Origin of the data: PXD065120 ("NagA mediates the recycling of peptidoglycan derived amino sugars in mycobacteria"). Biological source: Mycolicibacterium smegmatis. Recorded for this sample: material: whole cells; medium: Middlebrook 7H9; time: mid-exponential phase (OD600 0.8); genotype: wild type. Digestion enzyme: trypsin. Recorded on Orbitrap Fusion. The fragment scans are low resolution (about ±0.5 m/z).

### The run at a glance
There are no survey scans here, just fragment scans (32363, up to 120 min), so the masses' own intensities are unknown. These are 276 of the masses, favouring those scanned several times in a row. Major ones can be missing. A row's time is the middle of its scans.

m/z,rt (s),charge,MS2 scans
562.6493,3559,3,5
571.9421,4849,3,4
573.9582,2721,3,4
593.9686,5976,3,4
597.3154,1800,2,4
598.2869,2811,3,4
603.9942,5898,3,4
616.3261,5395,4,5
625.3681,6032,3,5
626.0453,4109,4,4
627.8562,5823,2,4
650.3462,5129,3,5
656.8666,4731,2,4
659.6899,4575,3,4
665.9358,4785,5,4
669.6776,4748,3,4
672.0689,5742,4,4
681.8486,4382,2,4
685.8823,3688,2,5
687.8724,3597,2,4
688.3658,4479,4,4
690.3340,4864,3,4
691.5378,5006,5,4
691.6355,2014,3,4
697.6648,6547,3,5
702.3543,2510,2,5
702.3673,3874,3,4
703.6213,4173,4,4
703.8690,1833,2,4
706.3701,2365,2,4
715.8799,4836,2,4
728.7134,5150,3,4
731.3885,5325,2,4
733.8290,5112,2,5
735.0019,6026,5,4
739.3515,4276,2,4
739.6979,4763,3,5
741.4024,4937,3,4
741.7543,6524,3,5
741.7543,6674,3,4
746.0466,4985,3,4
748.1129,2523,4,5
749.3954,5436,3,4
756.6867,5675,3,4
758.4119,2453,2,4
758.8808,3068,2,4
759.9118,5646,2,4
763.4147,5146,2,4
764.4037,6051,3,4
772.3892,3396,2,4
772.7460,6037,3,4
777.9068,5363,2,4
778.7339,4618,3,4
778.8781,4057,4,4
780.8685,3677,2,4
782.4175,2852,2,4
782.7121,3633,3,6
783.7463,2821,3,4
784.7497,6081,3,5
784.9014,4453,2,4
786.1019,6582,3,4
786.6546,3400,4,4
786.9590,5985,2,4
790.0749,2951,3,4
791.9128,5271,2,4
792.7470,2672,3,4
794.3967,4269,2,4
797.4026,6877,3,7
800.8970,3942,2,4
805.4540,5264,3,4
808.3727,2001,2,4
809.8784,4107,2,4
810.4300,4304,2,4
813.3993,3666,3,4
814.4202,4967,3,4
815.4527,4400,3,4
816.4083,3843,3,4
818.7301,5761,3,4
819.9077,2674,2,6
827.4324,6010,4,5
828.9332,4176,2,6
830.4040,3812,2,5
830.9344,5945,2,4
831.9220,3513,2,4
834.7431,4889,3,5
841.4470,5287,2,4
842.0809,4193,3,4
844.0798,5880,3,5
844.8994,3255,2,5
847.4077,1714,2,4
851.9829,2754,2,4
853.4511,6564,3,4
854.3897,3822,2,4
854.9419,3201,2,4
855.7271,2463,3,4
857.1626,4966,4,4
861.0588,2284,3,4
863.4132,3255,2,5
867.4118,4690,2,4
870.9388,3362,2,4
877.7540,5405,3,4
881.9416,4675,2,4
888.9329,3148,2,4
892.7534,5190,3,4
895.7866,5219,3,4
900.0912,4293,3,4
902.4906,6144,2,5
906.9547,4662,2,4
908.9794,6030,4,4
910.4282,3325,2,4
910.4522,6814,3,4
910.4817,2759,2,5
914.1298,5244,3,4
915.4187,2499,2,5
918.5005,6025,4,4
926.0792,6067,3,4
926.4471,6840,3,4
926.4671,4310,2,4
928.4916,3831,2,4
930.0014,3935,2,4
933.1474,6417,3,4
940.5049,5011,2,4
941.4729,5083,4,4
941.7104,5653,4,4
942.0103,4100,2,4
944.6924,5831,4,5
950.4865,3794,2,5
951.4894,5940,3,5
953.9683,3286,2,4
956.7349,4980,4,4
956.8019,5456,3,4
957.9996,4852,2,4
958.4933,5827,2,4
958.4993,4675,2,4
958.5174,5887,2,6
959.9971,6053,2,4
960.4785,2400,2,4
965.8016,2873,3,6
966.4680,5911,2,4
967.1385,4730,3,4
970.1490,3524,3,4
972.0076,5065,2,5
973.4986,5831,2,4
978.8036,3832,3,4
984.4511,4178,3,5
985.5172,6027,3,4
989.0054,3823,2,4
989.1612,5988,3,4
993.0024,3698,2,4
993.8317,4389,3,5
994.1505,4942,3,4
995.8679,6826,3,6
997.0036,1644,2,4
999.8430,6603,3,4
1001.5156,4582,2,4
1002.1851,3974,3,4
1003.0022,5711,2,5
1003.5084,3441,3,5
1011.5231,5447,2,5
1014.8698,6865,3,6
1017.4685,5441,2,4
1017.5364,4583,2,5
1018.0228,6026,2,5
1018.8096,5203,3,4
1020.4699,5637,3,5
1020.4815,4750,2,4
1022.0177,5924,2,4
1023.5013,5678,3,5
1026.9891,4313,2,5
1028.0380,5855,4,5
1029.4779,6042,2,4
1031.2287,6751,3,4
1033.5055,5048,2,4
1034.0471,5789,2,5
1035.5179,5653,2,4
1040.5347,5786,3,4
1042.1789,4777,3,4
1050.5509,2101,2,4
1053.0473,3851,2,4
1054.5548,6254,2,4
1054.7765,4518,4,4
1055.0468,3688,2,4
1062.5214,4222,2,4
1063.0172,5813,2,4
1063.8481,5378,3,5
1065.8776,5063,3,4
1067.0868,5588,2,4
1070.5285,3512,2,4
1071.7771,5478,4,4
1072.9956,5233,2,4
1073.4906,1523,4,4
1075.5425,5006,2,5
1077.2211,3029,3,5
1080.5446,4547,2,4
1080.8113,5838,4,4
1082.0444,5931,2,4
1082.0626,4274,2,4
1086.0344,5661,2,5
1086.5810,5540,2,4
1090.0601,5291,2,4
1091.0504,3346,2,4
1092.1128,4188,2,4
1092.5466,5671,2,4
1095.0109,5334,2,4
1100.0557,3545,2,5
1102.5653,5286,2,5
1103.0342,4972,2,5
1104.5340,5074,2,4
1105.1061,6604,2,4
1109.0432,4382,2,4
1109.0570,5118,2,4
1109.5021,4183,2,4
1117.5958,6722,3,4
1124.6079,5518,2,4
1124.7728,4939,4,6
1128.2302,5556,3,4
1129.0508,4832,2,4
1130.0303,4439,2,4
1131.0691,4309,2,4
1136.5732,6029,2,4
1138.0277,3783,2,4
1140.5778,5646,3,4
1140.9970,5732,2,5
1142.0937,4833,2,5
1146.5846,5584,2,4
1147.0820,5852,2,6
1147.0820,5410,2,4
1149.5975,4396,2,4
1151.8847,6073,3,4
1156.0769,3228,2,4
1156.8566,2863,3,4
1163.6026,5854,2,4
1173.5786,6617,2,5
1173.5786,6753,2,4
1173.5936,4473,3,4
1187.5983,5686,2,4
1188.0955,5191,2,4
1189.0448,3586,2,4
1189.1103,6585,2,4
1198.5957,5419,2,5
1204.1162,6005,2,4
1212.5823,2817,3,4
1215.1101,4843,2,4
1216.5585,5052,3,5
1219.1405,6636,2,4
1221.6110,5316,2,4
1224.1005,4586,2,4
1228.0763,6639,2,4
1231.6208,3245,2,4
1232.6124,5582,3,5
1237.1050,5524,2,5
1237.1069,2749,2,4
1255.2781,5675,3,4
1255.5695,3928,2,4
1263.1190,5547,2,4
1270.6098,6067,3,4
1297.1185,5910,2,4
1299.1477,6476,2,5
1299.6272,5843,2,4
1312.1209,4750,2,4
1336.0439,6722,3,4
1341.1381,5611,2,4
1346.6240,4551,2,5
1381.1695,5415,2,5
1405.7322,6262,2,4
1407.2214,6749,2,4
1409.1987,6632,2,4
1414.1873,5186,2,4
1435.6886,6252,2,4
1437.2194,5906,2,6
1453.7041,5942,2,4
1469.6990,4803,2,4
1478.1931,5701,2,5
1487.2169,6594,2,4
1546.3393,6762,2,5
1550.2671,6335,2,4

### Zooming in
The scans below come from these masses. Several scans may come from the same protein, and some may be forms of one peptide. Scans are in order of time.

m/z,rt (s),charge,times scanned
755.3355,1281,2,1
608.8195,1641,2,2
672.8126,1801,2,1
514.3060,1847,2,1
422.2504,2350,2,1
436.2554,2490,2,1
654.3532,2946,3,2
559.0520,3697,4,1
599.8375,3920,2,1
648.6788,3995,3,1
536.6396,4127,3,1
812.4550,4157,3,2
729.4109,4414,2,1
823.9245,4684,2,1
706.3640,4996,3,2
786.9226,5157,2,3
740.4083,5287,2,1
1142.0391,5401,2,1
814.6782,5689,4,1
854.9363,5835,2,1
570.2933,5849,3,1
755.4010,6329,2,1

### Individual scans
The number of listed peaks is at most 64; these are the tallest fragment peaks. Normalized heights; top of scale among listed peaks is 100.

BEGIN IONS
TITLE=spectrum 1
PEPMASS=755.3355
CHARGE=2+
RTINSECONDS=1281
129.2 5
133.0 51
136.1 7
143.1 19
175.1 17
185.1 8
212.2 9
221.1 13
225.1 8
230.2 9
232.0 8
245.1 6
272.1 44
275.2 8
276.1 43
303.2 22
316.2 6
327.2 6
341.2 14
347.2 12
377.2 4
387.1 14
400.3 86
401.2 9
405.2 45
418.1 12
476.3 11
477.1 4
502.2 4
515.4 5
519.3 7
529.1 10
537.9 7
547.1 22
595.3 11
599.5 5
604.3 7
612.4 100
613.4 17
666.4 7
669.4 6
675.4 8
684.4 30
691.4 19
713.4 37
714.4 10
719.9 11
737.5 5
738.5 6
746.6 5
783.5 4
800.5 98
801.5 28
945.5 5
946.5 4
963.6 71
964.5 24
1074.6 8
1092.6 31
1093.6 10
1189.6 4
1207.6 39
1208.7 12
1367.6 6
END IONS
Best hit: AAC[Carbamidomethyl]DEYSTPDKPR, probability 99%
Protein: Methionine synthase (metH, A0QZX6)
Annotation: Imm-Y = 136.1, b2 = 143.1, y1 = 175.1, y2 = 272.1, a3 = 275.2, b3 = 303.2, y3 = 400.3, y3 13C = 401.2, b4 = 418.1, y4 = 515.4, a5 = 519.3, b5-H2O = 529.1, y9-H2O++ = 537.9, b5 or y9++ = 547.1, y5-NH3 or y10-H2O++ = 595.3, y10++ = 604.3, y5 = 612.4, y5 13C = 613.4, y11-H2O++ = 675.4, y11++ = 684.4, y6 = 713.4, y6 13C = 714.4, y12++ = 719.9, p-H2O++ = 746.6, y7-NH3 = 783.5, y7 = 800.5, y7 13C = 801.5, y8-H2O = 945.5, y8 = 963.6, y8 13C = 964.5, y9-H2O = 1074.6, y9 = 1092.6, y9 13C = 1093.6, y10-H2O = 1189.6, y10 = 1207.6, y10 13C = 1208.7, y11 = 1367.6

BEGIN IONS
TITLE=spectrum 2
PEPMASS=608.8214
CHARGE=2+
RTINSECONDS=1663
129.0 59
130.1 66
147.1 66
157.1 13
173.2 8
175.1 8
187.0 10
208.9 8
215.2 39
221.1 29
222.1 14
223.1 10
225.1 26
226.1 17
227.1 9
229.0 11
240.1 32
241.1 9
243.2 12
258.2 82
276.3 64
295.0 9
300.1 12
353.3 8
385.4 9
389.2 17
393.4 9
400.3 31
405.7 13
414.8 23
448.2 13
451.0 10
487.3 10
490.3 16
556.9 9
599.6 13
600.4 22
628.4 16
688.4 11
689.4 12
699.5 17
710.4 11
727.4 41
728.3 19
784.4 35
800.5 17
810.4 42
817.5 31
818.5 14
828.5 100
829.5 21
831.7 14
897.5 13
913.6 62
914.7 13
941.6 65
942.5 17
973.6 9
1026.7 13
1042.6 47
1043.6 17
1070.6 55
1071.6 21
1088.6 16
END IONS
Best hit: NERPMVTLEK, probability 99%
Protein: Methionine synthase (metH, A0QZX6)
Annotation: y1 = 147.1, y2-H2O = 258.2, y2 = 276.3, y3 = 389.2, b3 = 400.3, y8++ = 487.3, y4 = 490.3, b5 = 628.4, b6-NH3 = 710.4, b6 = 727.4, b6 13C = 728.3, y7-NH3 or a7 = 800.5, b7-H2O = 810.4, y7 = 817.5, y7 13C = 818.5, b7 = 828.5, b7 13C = 829.5, b8 = 941.6, b8 13C = 942.5, y8 = 973.6, b9 = 1070.6, b9 13C = 1071.6

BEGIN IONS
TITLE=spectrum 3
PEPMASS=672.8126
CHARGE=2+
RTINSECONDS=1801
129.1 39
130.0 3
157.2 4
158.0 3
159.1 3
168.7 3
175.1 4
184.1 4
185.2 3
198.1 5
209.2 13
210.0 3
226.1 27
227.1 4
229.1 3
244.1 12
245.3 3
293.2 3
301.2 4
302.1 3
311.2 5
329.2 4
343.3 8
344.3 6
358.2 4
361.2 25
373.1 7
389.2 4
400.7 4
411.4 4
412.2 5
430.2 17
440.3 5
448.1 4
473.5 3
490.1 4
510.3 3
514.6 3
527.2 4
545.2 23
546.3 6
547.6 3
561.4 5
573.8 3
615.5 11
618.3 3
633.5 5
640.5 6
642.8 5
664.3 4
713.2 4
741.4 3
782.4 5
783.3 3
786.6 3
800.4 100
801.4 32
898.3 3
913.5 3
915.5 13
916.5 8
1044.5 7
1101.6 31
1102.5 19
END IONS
Best hit: DKGEDPAAAEWR, probability 99%
Protein: Methionine synthase (metH, A0QZX6)
Annotation: y1 = 175.1, b2-H2O = 226.1, b2 = 244.1, b3 = 301.2, y2 = 361.2, b4-H2O = 412.2, b4 = 430.2, y3 = 490.1, b5-H2O = 527.2, b5 = 545.2, b5 13C = 546.3, y4 = 561.4, y11++ = 615.5, b7 = 713.2, y7-H2O = 782.4, y7 = 800.4, y7 13C = 801.4, y8-NH3 = 898.3, y8 = 915.5, y8 13C = 916.5, y9 = 1044.5, y10 = 1101.6, y10 13C = 1102.5

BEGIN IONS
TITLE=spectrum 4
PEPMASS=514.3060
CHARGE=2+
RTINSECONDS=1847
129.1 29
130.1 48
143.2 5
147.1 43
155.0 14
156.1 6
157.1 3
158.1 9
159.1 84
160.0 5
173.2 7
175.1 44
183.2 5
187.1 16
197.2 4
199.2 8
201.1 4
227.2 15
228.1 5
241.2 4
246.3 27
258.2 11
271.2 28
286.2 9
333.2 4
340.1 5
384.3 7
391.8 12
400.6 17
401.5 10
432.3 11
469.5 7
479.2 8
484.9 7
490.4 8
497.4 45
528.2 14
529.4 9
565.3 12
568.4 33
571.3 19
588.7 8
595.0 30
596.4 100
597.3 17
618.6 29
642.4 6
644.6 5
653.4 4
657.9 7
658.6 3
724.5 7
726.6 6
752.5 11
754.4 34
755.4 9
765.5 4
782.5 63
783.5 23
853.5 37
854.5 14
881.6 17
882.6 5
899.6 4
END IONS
Best hit: RSGPVVWVK, probability 99%
Protein: Methionine synthase (metH, A0QZX6)
Annotation: a1 or y1-H2O = 129.1, y1-NH3 = 130.1, y1 = 147.1, Imm-W = 159.1, b2-NH3 = 227.2, y2 = 246.3, b7++ = 391.8, y3 = 432.3, b5 = 497.4, b6 = 596.4, b6 13C = 597.3, b7-NH3 = 765.5, b7 = 782.5, b7 13C = 783.5, b8 = 881.6, b8 13C = 882.6

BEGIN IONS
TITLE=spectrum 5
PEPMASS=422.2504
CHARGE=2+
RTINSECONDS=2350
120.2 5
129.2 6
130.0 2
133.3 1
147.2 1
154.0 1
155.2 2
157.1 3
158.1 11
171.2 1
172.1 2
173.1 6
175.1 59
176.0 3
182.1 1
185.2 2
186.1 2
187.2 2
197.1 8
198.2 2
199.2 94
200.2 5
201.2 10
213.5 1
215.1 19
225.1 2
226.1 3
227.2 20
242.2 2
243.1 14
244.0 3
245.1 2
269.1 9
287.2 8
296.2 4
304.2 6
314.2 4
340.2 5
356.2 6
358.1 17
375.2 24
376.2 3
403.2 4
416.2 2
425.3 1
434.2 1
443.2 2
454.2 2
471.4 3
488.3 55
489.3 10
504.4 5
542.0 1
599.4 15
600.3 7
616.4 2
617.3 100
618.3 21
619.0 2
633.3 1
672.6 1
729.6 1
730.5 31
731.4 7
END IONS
Best hit: LLEIAER, probability 99%
Protein: Methionine synthase (metH, A0QZX6)
Annotation: y1-H2O = 157.1, y1-NH3 = 158.1, y1 = 175.1, a2 = 199.2, b2 = 227.2, y2-NH3 = 287.2, y2 = 304.2, b3 = 356.2, y3-NH3 = 358.1, y3 = 375.2, y3 13C = 376.2, y4-NH3 = 471.4, y4 = 488.3, y4 13C = 489.3, y5-H2O = 599.4, y5 = 617.3, y5 13C = 618.3, y6 = 730.5, y6 13C = 731.4

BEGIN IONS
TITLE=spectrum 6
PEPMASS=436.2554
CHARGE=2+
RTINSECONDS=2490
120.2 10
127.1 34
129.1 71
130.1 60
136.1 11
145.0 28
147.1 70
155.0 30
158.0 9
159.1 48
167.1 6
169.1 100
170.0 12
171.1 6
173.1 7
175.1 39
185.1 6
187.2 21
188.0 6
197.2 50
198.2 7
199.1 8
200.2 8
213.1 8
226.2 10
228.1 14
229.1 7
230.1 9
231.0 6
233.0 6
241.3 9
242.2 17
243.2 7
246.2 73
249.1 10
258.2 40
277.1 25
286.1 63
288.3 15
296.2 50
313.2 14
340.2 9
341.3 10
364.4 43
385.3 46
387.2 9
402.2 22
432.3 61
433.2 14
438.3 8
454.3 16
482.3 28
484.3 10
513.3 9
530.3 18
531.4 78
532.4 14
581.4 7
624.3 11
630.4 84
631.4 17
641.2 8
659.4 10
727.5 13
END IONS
Relative to scan 4, the neutral mass is about 156.10 Da lighter. Recurring here: that scan's y1, y2 and y3. Shifted by that mass: that scan's b5 to 341.3 (b4 here).
Best hit: SGPVVWVK, probability 99%
Protein: Methionine synthase (metH, A0QZX6)
Annotation: b2-H2O = 127.1, y1-H2O = 129.1, b2 = 145.0, y1 = 147.1, Imm-W = 159.1, y2-H2O = 228.1, b3 = 242.2, y2 = 246.2, a4 = 313.2, b4 = 341.3, y6++ = 364.4, y3 = 432.3, y3 13C = 433.2, y4 = 531.4, y4 13C = 532.4, y5 = 630.4, y5 13C = 631.4, y6 = 727.5

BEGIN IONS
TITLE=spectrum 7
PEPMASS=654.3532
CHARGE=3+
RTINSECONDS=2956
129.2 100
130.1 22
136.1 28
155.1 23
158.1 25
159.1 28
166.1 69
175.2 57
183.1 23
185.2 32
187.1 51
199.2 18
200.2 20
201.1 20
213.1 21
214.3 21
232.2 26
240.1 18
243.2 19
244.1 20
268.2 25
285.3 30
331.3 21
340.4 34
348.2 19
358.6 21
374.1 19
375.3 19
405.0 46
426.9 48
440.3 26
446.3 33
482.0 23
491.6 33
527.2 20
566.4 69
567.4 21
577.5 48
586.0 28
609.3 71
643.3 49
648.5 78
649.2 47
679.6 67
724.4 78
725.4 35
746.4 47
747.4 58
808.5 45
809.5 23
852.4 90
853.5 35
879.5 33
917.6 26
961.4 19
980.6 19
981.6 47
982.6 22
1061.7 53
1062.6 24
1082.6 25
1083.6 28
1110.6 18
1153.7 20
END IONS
Best hit: QRPALLEATEKDYASLR, probability 99%
Protein: Methionine synthase (metH, A0QZX6)
Annotation: Imm-Y = 136.1, y1-NH3 = 158.1, y1 = 175.2, b2-NH3 = 268.2, b2 = 285.3, b6++ = 340.4, b7++ = 405.0, y7++ = 426.9, b8++ = 440.3, y4 = 446.3, b9-H2O++ = 482.0, y8++ = 491.6, b5 = 566.4, b5 13C = 567.4, y10++ = 577.5, y5 = 609.3, p-H2O+++ = 648.5, b6 = 679.6, y6 = 724.4, y6 13C = 725.4, b7 = 808.5, b7 13C = 809.5, y7 = 852.4, y7 13C = 853.5, b8 = 879.5, b9 = 980.6, y8 = 981.6, y8 13C = 982.6, y9 = 1082.6, y10 = 1153.7

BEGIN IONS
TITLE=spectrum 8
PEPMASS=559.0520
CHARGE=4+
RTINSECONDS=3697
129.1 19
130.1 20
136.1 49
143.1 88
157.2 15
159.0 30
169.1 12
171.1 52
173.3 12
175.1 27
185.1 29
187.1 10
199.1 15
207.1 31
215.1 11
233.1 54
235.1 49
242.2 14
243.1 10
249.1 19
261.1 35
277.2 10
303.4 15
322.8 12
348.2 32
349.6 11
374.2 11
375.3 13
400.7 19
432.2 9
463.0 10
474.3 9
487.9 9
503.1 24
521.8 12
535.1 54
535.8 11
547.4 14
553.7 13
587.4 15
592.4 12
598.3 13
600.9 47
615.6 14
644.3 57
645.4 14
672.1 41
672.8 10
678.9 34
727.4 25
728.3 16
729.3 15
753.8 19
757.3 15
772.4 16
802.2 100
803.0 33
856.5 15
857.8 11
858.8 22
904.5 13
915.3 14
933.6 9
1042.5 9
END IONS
Best hit: AVAYLLPYIEAEKKPGDAER, probability 99%
Protein: Methionine synthase (metH, A0QZX6)
Annotation: Imm-Y = 136.1, a2 = 143.1, y1-H2O = 157.2, b2 = 171.1, y1 = 175.1, b3 = 242.2, y6++ = 322.8, y3 = 375.3, y14+++ = 535.1, y5 = 547.4, y11++ = 615.6, y6 = 644.3, y6 13C = 645.4, y12++ = 672.1, y13++ = 753.8, y7 = 772.4, y14++ = 802.2, y15++ = 858.8, y16++ = 915.3

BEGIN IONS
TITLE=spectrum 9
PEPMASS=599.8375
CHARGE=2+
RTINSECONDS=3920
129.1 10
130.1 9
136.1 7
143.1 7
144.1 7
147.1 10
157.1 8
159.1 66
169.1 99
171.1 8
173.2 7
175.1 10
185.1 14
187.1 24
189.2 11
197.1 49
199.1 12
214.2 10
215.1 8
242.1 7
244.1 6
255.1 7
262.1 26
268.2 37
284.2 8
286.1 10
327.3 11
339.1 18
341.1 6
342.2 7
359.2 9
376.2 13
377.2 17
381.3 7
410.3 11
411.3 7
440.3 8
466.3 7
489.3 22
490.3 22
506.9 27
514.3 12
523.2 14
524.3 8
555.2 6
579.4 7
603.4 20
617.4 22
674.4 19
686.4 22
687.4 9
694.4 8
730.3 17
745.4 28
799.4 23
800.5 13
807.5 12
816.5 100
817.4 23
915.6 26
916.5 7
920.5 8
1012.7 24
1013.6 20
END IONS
Best hit: SVPVAAALLDDK, probability 99%
Protein: Methionine synthase (metH, A0QZX6)
Annotation: y1-H2O = 129.1, y1 = 147.1, a2 = 159.1, b2-H2O = 169.1, b2 = 187.1, y2-H2O = 244.1, y2 = 262.1, b3 = 284.2, y3-H2O = 359.2, y3 = 377.2, y4 = 490.3, y10++ = 506.9, y5 = 603.4, y6 = 674.4, y7 = 745.4, y8-NH3 = 799.4, y8-NH3 13C = 800.5, y8 = 816.5, y8 13C = 817.4, y9 = 915.6, y9 13C = 916.5, b10-NH3 = 920.5, y10 = 1012.7

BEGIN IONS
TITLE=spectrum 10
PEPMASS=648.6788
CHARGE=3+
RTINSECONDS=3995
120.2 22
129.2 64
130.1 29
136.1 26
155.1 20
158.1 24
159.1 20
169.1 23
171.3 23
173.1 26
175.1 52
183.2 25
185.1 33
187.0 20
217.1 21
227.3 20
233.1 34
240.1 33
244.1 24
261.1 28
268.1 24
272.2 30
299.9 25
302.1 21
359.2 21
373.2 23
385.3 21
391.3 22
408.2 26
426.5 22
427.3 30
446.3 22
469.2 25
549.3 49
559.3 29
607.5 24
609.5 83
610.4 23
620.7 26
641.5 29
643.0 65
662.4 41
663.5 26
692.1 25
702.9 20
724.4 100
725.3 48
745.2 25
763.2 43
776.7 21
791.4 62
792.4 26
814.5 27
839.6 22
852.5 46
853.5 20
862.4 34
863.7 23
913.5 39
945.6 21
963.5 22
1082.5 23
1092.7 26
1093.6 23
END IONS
Compared with scan 7, the neutral mass is about 17.02 Da lighter. Shared peaks include that scan's y1, y4, y5, y6, y7 and y9. Moved by the same mass: that scan's b2 to 268.1, b5 to 549.3, b6 to 662.4, b7 to 791.4, b8 to 862.4.
Best hit: [Gln->pyro-Glu]-QRPALLEATEKDYASLR, probability 99%
Protein: Methionine synthase (metH, A0QZX6)
Annotation: Imm-Y = 136.1, y1-NH3 = 158.1, y1 = 175.1, b3++ = 183.2, a2 = 240.1, b2 = 268.1, y10+++ = 385.3, y4 = 446.3, b5 = 549.3, y5 = 609.5, y5 13C = 610.4, p-H2O+++ = 643.0, b6 = 662.4, y6 = 724.4, y6 13C = 725.3, b7 = 791.4, b7 13C = 792.4, y7 = 852.5, y7 13C = 853.5, b8 = 862.4, b9 = 963.5, y9 = 1082.5, b10 = 1092.7

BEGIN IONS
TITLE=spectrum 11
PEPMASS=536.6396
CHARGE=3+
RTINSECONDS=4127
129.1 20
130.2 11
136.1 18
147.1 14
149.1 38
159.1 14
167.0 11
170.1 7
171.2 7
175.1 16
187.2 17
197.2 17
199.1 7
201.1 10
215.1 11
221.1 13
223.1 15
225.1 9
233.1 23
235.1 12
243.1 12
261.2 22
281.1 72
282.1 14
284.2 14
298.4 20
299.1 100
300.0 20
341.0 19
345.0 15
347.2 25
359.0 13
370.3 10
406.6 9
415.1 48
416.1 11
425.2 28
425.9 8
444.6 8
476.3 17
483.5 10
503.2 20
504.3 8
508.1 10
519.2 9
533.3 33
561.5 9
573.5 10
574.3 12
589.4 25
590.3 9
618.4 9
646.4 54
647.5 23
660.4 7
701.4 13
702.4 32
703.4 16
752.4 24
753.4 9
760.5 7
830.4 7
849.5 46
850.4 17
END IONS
Best hit: KAVAYLLPYIEAEK, probability 99%
Protein: Methionine synthase (metH, A0QZX6)
Annotation: y1-H2O = 129.1, Imm-Y = 136.1, y1 = 147.1, b3 = 299.1, y3 = 347.2, b4 = 370.3, y7++ = 425.2, y4 = 476.3, b5 = 533.3, y5 = 589.4, y5 13C = 590.3, b6 = 646.4, b6 13C = 647.5, y6 = 752.4, y6 13C = 753.4, y7 = 849.5, y7 13C = 850.4

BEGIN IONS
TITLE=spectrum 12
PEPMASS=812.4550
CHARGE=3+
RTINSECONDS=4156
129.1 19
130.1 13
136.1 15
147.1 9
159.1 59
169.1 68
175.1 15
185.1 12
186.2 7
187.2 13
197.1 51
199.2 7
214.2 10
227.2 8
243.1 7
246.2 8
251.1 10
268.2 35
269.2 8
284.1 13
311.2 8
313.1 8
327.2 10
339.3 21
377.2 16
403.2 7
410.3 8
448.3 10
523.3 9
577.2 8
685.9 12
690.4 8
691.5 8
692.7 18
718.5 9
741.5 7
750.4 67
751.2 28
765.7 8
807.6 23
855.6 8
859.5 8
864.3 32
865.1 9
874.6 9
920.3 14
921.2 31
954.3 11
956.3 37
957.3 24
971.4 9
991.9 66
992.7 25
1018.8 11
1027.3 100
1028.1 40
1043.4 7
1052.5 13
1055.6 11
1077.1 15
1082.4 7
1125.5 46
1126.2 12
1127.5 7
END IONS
Compared with scan 9, this peptide measures about 1236.68 Da heavier. The peaks in common include that scan's b2, b3 and y1. Shifted by that mass, divided by the ion's charge: scan 9's y10++ to 1125.5 (y21++ here).
Best hit: SVPVAAALLDDKQRPALLEATEK, probability 99%
Protein: Methionine synthase (metH, A0QZX6)
Annotation: y1-H2O = 129.1, y1 = 147.1, a2 = 159.1, b2-H2O = 169.1, b2 = 187.2, b3 = 284.1, y3 = 377.2, y4 = 448.3, y5 = 577.2, y6 = 690.4, y12++ = 692.7, y14++ = 807.6, y15++ = 864.3, y8 = 874.6, y17++ = 956.3, y9 = 971.4, y18++ = 991.9, y19++ = 1027.3, b11 = 1052.5, y20++ = 1077.1, y21++ = 1125.5, y10 = 1127.5

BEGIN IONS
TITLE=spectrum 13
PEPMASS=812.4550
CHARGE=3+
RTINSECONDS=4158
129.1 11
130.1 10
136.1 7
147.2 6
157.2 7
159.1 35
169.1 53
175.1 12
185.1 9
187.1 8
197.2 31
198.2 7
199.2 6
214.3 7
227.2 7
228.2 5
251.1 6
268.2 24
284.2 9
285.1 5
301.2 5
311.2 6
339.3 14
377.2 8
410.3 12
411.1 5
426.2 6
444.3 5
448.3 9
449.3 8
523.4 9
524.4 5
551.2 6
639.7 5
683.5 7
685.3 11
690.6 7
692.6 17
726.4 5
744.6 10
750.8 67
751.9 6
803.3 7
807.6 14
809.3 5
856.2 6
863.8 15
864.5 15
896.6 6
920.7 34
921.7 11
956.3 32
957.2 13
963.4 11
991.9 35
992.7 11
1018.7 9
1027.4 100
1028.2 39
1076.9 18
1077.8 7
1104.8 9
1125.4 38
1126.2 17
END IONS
The same precursor as scan 12 and at about the same time. The peaks in common include that scan's y4, y12++, y14++, y17++, y18++, y19++, y20++ and y21++.
Best hit: SVPVAAALLDDKQRPALLEATEK, probability 99%
Protein: Methionine synthase (metH, A0QZX6)
Annotation: y1-H2O = 129.1, y1 = 147.2, a2 = 159.1, b2-H2O = 169.1, b2 = 187.1, b3 = 284.2, y3 = 377.2, y4 = 448.3, y12-H2O++ = 683.5, y19+++ = 685.3, y12++ = 692.6, y21+++ = 750.8, y7 = 803.3, y14++ = 807.6, y16++ = 920.7, y17++ = 956.3, y18++ = 991.9, y19++ = 1027.4, y20++ = 1076.9, y21++ = 1125.4

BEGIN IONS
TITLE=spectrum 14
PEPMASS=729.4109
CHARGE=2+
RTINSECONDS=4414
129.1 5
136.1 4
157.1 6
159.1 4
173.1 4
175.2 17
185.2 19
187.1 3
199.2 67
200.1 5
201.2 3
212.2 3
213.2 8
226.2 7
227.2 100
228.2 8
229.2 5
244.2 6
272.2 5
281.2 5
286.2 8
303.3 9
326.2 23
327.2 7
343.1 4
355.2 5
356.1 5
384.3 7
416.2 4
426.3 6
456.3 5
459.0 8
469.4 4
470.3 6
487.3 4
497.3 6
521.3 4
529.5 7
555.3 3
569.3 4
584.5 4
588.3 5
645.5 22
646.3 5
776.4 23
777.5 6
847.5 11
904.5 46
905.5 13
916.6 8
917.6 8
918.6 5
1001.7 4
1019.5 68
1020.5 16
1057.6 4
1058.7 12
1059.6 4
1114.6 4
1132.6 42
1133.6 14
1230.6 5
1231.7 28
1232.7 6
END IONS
Best hit: ILVIDGAMGTAIQR, probability 99%
Protein: Methionine synthase (metH, A0QZX6)
Annotation: y1-H2O = 157.1, y1 = 175.2, a2 = 199.2, b2 = 227.2, y2-NH3 = 286.2, y2 = 303.3, b3 = 326.2, y3 = 416.2, y4-NH3 = 470.3, y4 = 487.3, y5 = 588.3, y6 = 645.5, y6 13C = 646.3, y7 = 776.4, y7 13C = 777.5, y8 = 847.5, y9 = 904.5, y9 13C = 905.5, y10 = 1019.5, y10 13C = 1020.5, y11-H2O = 1114.6, y11 = 1132.6, y11 13C = 1133.6, y12 = 1231.7, y12 13C = 1232.7

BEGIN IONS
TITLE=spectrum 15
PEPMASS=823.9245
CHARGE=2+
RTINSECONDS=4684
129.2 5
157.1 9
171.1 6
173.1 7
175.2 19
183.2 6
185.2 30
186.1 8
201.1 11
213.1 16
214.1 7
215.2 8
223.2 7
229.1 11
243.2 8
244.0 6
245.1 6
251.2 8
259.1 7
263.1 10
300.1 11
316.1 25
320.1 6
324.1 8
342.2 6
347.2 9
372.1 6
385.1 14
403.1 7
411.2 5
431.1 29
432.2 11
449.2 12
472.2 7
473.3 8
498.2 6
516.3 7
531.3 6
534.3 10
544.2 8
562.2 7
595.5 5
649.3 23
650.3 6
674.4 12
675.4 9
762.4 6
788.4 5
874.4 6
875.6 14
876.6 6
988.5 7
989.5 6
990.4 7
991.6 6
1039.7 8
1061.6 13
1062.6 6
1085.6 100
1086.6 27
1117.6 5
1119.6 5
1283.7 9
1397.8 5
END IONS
Best hit: EGM[Oxidation]DIPLLIGGATTSR, probability 90%
Protein: Methionine synthase (metH, A0QZX6)
Annotation: y1-H2O = 157.1, y1 = 175.2, b3-H2O = 316.1, b4-H2O = 431.1, b4-H2O 13C = 432.2, b4 = 449.2, a5 = 534.3, b5-H2O = 544.2, b5 = 562.2, y7 = 649.3, y7 13C = 650.3, y8 = 762.4, y9 = 875.6, y9 13C = 876.6, y10 = 988.5, y11 = 1085.6, y11 13C = 1086.6

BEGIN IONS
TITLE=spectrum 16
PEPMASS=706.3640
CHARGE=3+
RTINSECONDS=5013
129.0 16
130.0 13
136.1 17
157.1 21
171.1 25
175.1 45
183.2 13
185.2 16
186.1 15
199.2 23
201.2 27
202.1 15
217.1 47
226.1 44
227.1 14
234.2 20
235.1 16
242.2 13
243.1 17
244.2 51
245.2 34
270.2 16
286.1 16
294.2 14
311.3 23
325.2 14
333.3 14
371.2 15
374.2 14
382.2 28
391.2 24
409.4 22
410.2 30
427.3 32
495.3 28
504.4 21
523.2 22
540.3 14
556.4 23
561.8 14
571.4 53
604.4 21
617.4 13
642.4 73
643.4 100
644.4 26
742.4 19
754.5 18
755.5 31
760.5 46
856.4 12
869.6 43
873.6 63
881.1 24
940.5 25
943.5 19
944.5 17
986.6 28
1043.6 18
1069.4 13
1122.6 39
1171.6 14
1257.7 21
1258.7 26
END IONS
Best hit: ENLPGVHISGGISNVSFSFR, probability 99%
Protein: Methionine synthase (metH, A0QZX6)
Annotation: y1-H2O = 157.1, y1 = 175.1, b2-H2O = 226.1, b2 = 244.2, b7++ = 374.2, y3-H2O = 391.2, y3 = 409.4, y4 = 556.4, y5 = 643.4, y5 13C = 644.4, y6 = 742.4, y14++ = 754.5, y7 = 856.4, y17++ = 881.1, y8 = 943.5, b11-H2O = 1043.6, y12 = 1257.7

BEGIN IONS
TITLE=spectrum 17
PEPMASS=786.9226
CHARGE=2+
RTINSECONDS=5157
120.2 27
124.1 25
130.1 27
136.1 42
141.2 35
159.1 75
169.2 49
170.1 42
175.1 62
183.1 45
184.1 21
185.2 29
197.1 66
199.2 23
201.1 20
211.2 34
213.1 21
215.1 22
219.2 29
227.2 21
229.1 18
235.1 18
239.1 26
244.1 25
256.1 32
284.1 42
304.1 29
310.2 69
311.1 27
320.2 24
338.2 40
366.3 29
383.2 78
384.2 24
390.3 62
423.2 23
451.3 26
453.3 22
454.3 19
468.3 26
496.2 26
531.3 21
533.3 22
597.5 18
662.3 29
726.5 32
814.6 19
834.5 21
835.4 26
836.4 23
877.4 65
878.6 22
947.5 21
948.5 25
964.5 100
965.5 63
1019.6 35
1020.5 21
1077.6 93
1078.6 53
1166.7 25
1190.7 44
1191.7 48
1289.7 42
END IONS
Best hit: WPVIISGTITDASGR, probability 99%
Protein: Methionine synthase (metH, A0QZX6)
Annotation: y1 = 175.1, y2-NH3 = 215.1, a2 = 256.1, b2 = 284.1, b3 = 383.2, b3 13C = 384.2, y4 = 390.3, a4 = 468.3, b4 = 496.2, y9 = 877.4, y9 13C = 878.6, y10-NH3 = 947.5, y10 = 964.5, y10 13C = 965.5, y11 = 1077.6, y11 13C = 1078.6, y12 = 1190.7, y13 = 1289.7

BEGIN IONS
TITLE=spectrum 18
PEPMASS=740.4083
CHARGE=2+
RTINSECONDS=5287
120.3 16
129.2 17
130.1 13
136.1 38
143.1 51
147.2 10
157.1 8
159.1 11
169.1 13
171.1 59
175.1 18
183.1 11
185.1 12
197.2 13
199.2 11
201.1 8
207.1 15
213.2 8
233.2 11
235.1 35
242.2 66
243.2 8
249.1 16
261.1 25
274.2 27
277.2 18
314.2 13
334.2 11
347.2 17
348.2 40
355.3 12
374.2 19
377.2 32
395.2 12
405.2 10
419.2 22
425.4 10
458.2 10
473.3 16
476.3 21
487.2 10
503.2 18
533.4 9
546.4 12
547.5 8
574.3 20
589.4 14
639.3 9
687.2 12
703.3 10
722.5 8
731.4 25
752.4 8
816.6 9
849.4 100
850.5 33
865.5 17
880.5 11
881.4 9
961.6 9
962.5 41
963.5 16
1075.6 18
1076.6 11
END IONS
Relative to scan 11, this peptide measures about 128.09 Da lighter. Recurring here: that scan's y1, y3, y4, y5, y6, y7 and y7++. Moved by the same mass: that scan's b3 to 171.1 (b2 here), b4 to 242.2 (b3 here), b5 to 405.2 (b4 here).
Best hit: AVAYLLPYIEAEK, probability 99%
Protein: Methionine synthase (metH, A0QZX6)
Annotation: y1-H2O = 129.2, Imm-Y = 136.1, a2 = 143.1, y1 = 147.2, b2 = 171.1, b3 = 242.2, y3 = 347.2, b4 = 405.2, y7++ = 425.4, y4-H2O = 458.2, y4 = 476.3, y5 = 589.4, p-H2O++ = 731.4, y6 = 752.4, y7 = 849.4, y7 13C = 850.5, y8 = 962.5, y8 13C = 963.5, y9 = 1075.6, y9 13C = 1076.6

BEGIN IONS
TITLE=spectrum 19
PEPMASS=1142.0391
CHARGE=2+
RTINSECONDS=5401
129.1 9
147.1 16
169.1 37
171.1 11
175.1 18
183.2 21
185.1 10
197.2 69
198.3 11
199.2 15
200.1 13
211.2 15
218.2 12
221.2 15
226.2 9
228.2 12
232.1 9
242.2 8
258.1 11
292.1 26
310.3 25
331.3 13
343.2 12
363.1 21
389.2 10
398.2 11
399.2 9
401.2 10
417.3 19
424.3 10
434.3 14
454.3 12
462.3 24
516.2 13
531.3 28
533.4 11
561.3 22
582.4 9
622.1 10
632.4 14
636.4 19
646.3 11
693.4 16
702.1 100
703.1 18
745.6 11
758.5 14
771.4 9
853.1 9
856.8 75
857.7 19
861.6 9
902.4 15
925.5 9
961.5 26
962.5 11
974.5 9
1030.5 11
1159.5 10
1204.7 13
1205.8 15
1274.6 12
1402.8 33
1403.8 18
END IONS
Best hit: YGAAVVVMAFDEQGQADNLER, probability 99%
Protein: Methionine synthase (metH, A0QZX6)
Annotation: y1 = 175.1, b2 = 221.2, b3 = 292.1, b4 = 363.1, y3 = 417.3, a5 = 434.3, b5 = 462.3, y4 = 531.3, a6 = 533.4, b6 = 561.3, a7 = 632.4, y5 = 646.3, y8 = 902.4, y9 = 1030.5, y10 = 1159.5, y11 = 1274.6

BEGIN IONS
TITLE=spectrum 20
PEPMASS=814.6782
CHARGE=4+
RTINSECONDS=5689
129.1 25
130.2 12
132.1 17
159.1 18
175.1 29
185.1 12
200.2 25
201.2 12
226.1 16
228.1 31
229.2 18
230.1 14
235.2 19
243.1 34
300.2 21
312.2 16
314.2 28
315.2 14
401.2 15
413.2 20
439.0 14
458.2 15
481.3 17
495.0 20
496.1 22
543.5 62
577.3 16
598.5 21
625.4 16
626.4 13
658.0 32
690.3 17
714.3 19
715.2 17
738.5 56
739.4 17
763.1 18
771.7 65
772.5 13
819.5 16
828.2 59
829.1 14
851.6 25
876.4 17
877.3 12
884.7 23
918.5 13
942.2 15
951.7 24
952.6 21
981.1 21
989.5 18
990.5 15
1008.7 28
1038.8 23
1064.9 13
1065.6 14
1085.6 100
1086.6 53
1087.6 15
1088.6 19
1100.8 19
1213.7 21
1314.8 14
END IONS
Best hit: FKDWPSDLVGNNDLLNLTQPHIIEAIHR, probability 99%
Protein: Methionine synthase (metH, A0QZX6)
Annotation: Imm-W = 159.1, y1 = 175.1, y2 = 312.2, y8++ = 495.0, y9++ = 543.5, b4 = 577.3, y5 = 625.4, y11++ = 658.0, y6 = 738.5, y6 13C = 739.4, y13++ = 771.7, y14++ = 828.2, y7 = 851.6, b7 = 876.4, b7 13C = 877.3, y15++ = 884.7, y16++ = 942.2, b8 = 989.5, y9 = 1085.6, y9 13C = 1086.6, b9 = 1088.6, y10 = 1213.7, y11 = 1314.8

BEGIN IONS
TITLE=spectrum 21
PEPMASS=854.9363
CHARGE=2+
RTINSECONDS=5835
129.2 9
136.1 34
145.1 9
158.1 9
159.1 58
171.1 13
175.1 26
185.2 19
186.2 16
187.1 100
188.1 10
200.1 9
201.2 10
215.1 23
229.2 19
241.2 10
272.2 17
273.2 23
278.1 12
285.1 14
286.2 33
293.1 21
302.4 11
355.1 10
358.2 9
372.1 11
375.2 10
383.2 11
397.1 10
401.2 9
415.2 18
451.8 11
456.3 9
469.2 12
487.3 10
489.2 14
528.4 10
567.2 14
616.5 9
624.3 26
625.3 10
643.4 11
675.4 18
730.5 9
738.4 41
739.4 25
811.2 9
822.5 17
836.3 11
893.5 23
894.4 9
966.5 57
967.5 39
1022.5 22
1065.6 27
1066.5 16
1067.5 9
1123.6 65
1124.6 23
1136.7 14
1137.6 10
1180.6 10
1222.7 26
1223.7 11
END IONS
Best hit: TLSGQVTEAFWNSIR, probability 99%
Protein: Methionine synthase (metH, A0QZX6)
Annotation: Imm-W = 159.1, y1 = 175.1, a2 = 187.1, b2 = 215.1, b3 = 302.4, y3-NH3 = 358.2, y3 = 375.2, b5-H2O = 469.2, b5 = 487.3, y4 = 489.2, y5 = 675.4, y6 = 822.5, y7 = 893.5, y7 13C = 894.4, y8 = 1022.5, y9 = 1123.6, y9 13C = 1124.6, y10 = 1222.7, y10 13C = 1223.7

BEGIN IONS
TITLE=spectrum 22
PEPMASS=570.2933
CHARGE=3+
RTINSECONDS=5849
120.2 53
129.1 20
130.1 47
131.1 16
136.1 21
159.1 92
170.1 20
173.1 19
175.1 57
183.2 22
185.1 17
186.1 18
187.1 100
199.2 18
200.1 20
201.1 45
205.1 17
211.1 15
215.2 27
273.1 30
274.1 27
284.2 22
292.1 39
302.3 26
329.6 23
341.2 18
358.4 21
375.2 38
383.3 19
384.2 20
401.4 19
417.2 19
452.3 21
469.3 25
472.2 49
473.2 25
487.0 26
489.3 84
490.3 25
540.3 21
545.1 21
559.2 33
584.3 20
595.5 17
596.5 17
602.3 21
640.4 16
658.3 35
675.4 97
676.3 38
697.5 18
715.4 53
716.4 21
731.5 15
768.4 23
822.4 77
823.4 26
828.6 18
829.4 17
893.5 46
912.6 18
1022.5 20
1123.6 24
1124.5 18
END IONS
Same neutral mass as scan 21, in a different charge state and at about the same time. The peaks in common include that scan's y1, y3, y4, y5, y6, y7, y8 and y9.
Best hit: TLSGQVTEAFWNSIR, probability 99%
Protein: Methionine synthase (metH, A0QZX6)
Annotation: Imm-F = 120.2, Imm-W = 159.1, y1 = 175.1, a2 = 187.1, b2 = 215.2, b3-H2O = 284.2, b3 = 302.3, b4-H2O = 341.2, y3 = 375.2, b5-H2O = 469.3, y4-NH3 = 472.2, y4 = 489.3, y4 13C = 490.3, y5 = 675.4, y5 13C = 676.3, y6 = 822.4, y6 13C = 823.4, y7 = 893.5, y8 = 1022.5, y9 = 1123.6, y9 13C = 1124.5

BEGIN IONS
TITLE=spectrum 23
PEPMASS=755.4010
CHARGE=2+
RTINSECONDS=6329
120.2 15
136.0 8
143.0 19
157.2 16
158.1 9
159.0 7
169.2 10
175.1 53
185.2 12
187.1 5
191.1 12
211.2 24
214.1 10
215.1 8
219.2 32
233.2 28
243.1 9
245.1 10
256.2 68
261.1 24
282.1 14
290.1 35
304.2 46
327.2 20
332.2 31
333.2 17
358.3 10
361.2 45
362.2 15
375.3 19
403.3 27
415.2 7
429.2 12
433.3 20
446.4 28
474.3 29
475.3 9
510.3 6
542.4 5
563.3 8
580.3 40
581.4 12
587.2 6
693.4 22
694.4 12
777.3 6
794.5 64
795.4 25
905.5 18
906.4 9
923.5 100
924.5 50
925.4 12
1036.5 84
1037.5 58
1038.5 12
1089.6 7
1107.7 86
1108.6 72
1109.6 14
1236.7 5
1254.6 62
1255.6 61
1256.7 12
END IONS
Best hit: AAIFAIETLFEER, probability 99%
Protein: Methionine synthase (metH, A0QZX6)
Annotation: Imm-F = 120.2, b2 = 143.0, y1-H2O = 157.2, y1 = 175.1, b3 = 256.2, y2 = 304.2, a4 = 375.3, b4 = 403.3, y3-H2O = 415.2, y3 = 433.3, a5 = 446.4, b5 = 474.3, b5 13C = 475.3, y4-NH3 = 563.3, y4 = 580.3, y4 13C = 581.4, b6 = 587.2, y5 = 693.4, y5 13C = 694.4, y6-NH3 = 777.3, y6 = 794.5, y6 13C = 795.4, y7-H2O = 905.5, y7 = 923.5, y7 13C = 924.5, y8 = 1036.5, y8 13C = 1037.5, y9-H2O = 1089.6, y9 = 1107.7, y9 13C = 1108.6, y10-H2O = 1236.7, y10 = 1254.6, y10 13C = 1255.6

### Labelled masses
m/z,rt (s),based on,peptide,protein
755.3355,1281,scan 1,AAC[Carbamidomethyl]DEYSTPDKPR,metH
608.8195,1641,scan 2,NERPMVTLEK,metH
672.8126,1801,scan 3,DKGEDPAAAEWR,metH
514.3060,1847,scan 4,RSGPVVWVK,metH
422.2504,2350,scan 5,LLEIAER,metH
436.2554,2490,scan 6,SGPVVWVK,metH
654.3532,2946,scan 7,QRPALLEATEKDYASLR,metH
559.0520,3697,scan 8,AVAYLLPYIEAEKKPGDAER,metH
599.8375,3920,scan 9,SVPVAAALLDDK,metH
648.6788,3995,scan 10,[Gln->pyro-Glu]-QRPALLEATEKDYASLR,metH
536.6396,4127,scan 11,KAVAYLLPYIEAEK,metH
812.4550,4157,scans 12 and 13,SVPVAAALLDDKQRPALLEATEK,metH
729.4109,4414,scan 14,ILVIDGAMGTAIQR,metH
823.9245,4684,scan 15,EGM[Oxidation]DIPLLIGGATTSR,metH
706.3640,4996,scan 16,ENLPGVHISGGISNVSFSFR,metH
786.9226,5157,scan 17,WPVIISGTITDASGR,metH
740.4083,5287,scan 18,AVAYLLPYIEAEK,metH
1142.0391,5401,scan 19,YGAAVVVMAFDEQGQADNLER,metH
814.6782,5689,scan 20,FKDWPSDLVGNNDLLNLTQPHIIEAIHR,metH
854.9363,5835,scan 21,TLSGQVTEAFWNSIR,metH
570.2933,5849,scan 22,TLSGQVTEAFWNSIR,metH
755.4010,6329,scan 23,AAIFAIETLFEER,metH

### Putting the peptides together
- Scans 1, 2, 3, 4, 5, 6, 7, 8, 9, 10, 11, 12, 13, 14, 15, 16, 17, 18, 19, 20, 21, 22 and 23: 20 peptides of Methionine synthase (metH, A0QZX6). These scans cover residues 29-42, 55-82, 126-138, 202-214, 218-247, 487-507, 562-581, 642-648, 653-664, 740-760, 840-855, 866-874, 879-907 and 914-923 of its 1246 residues.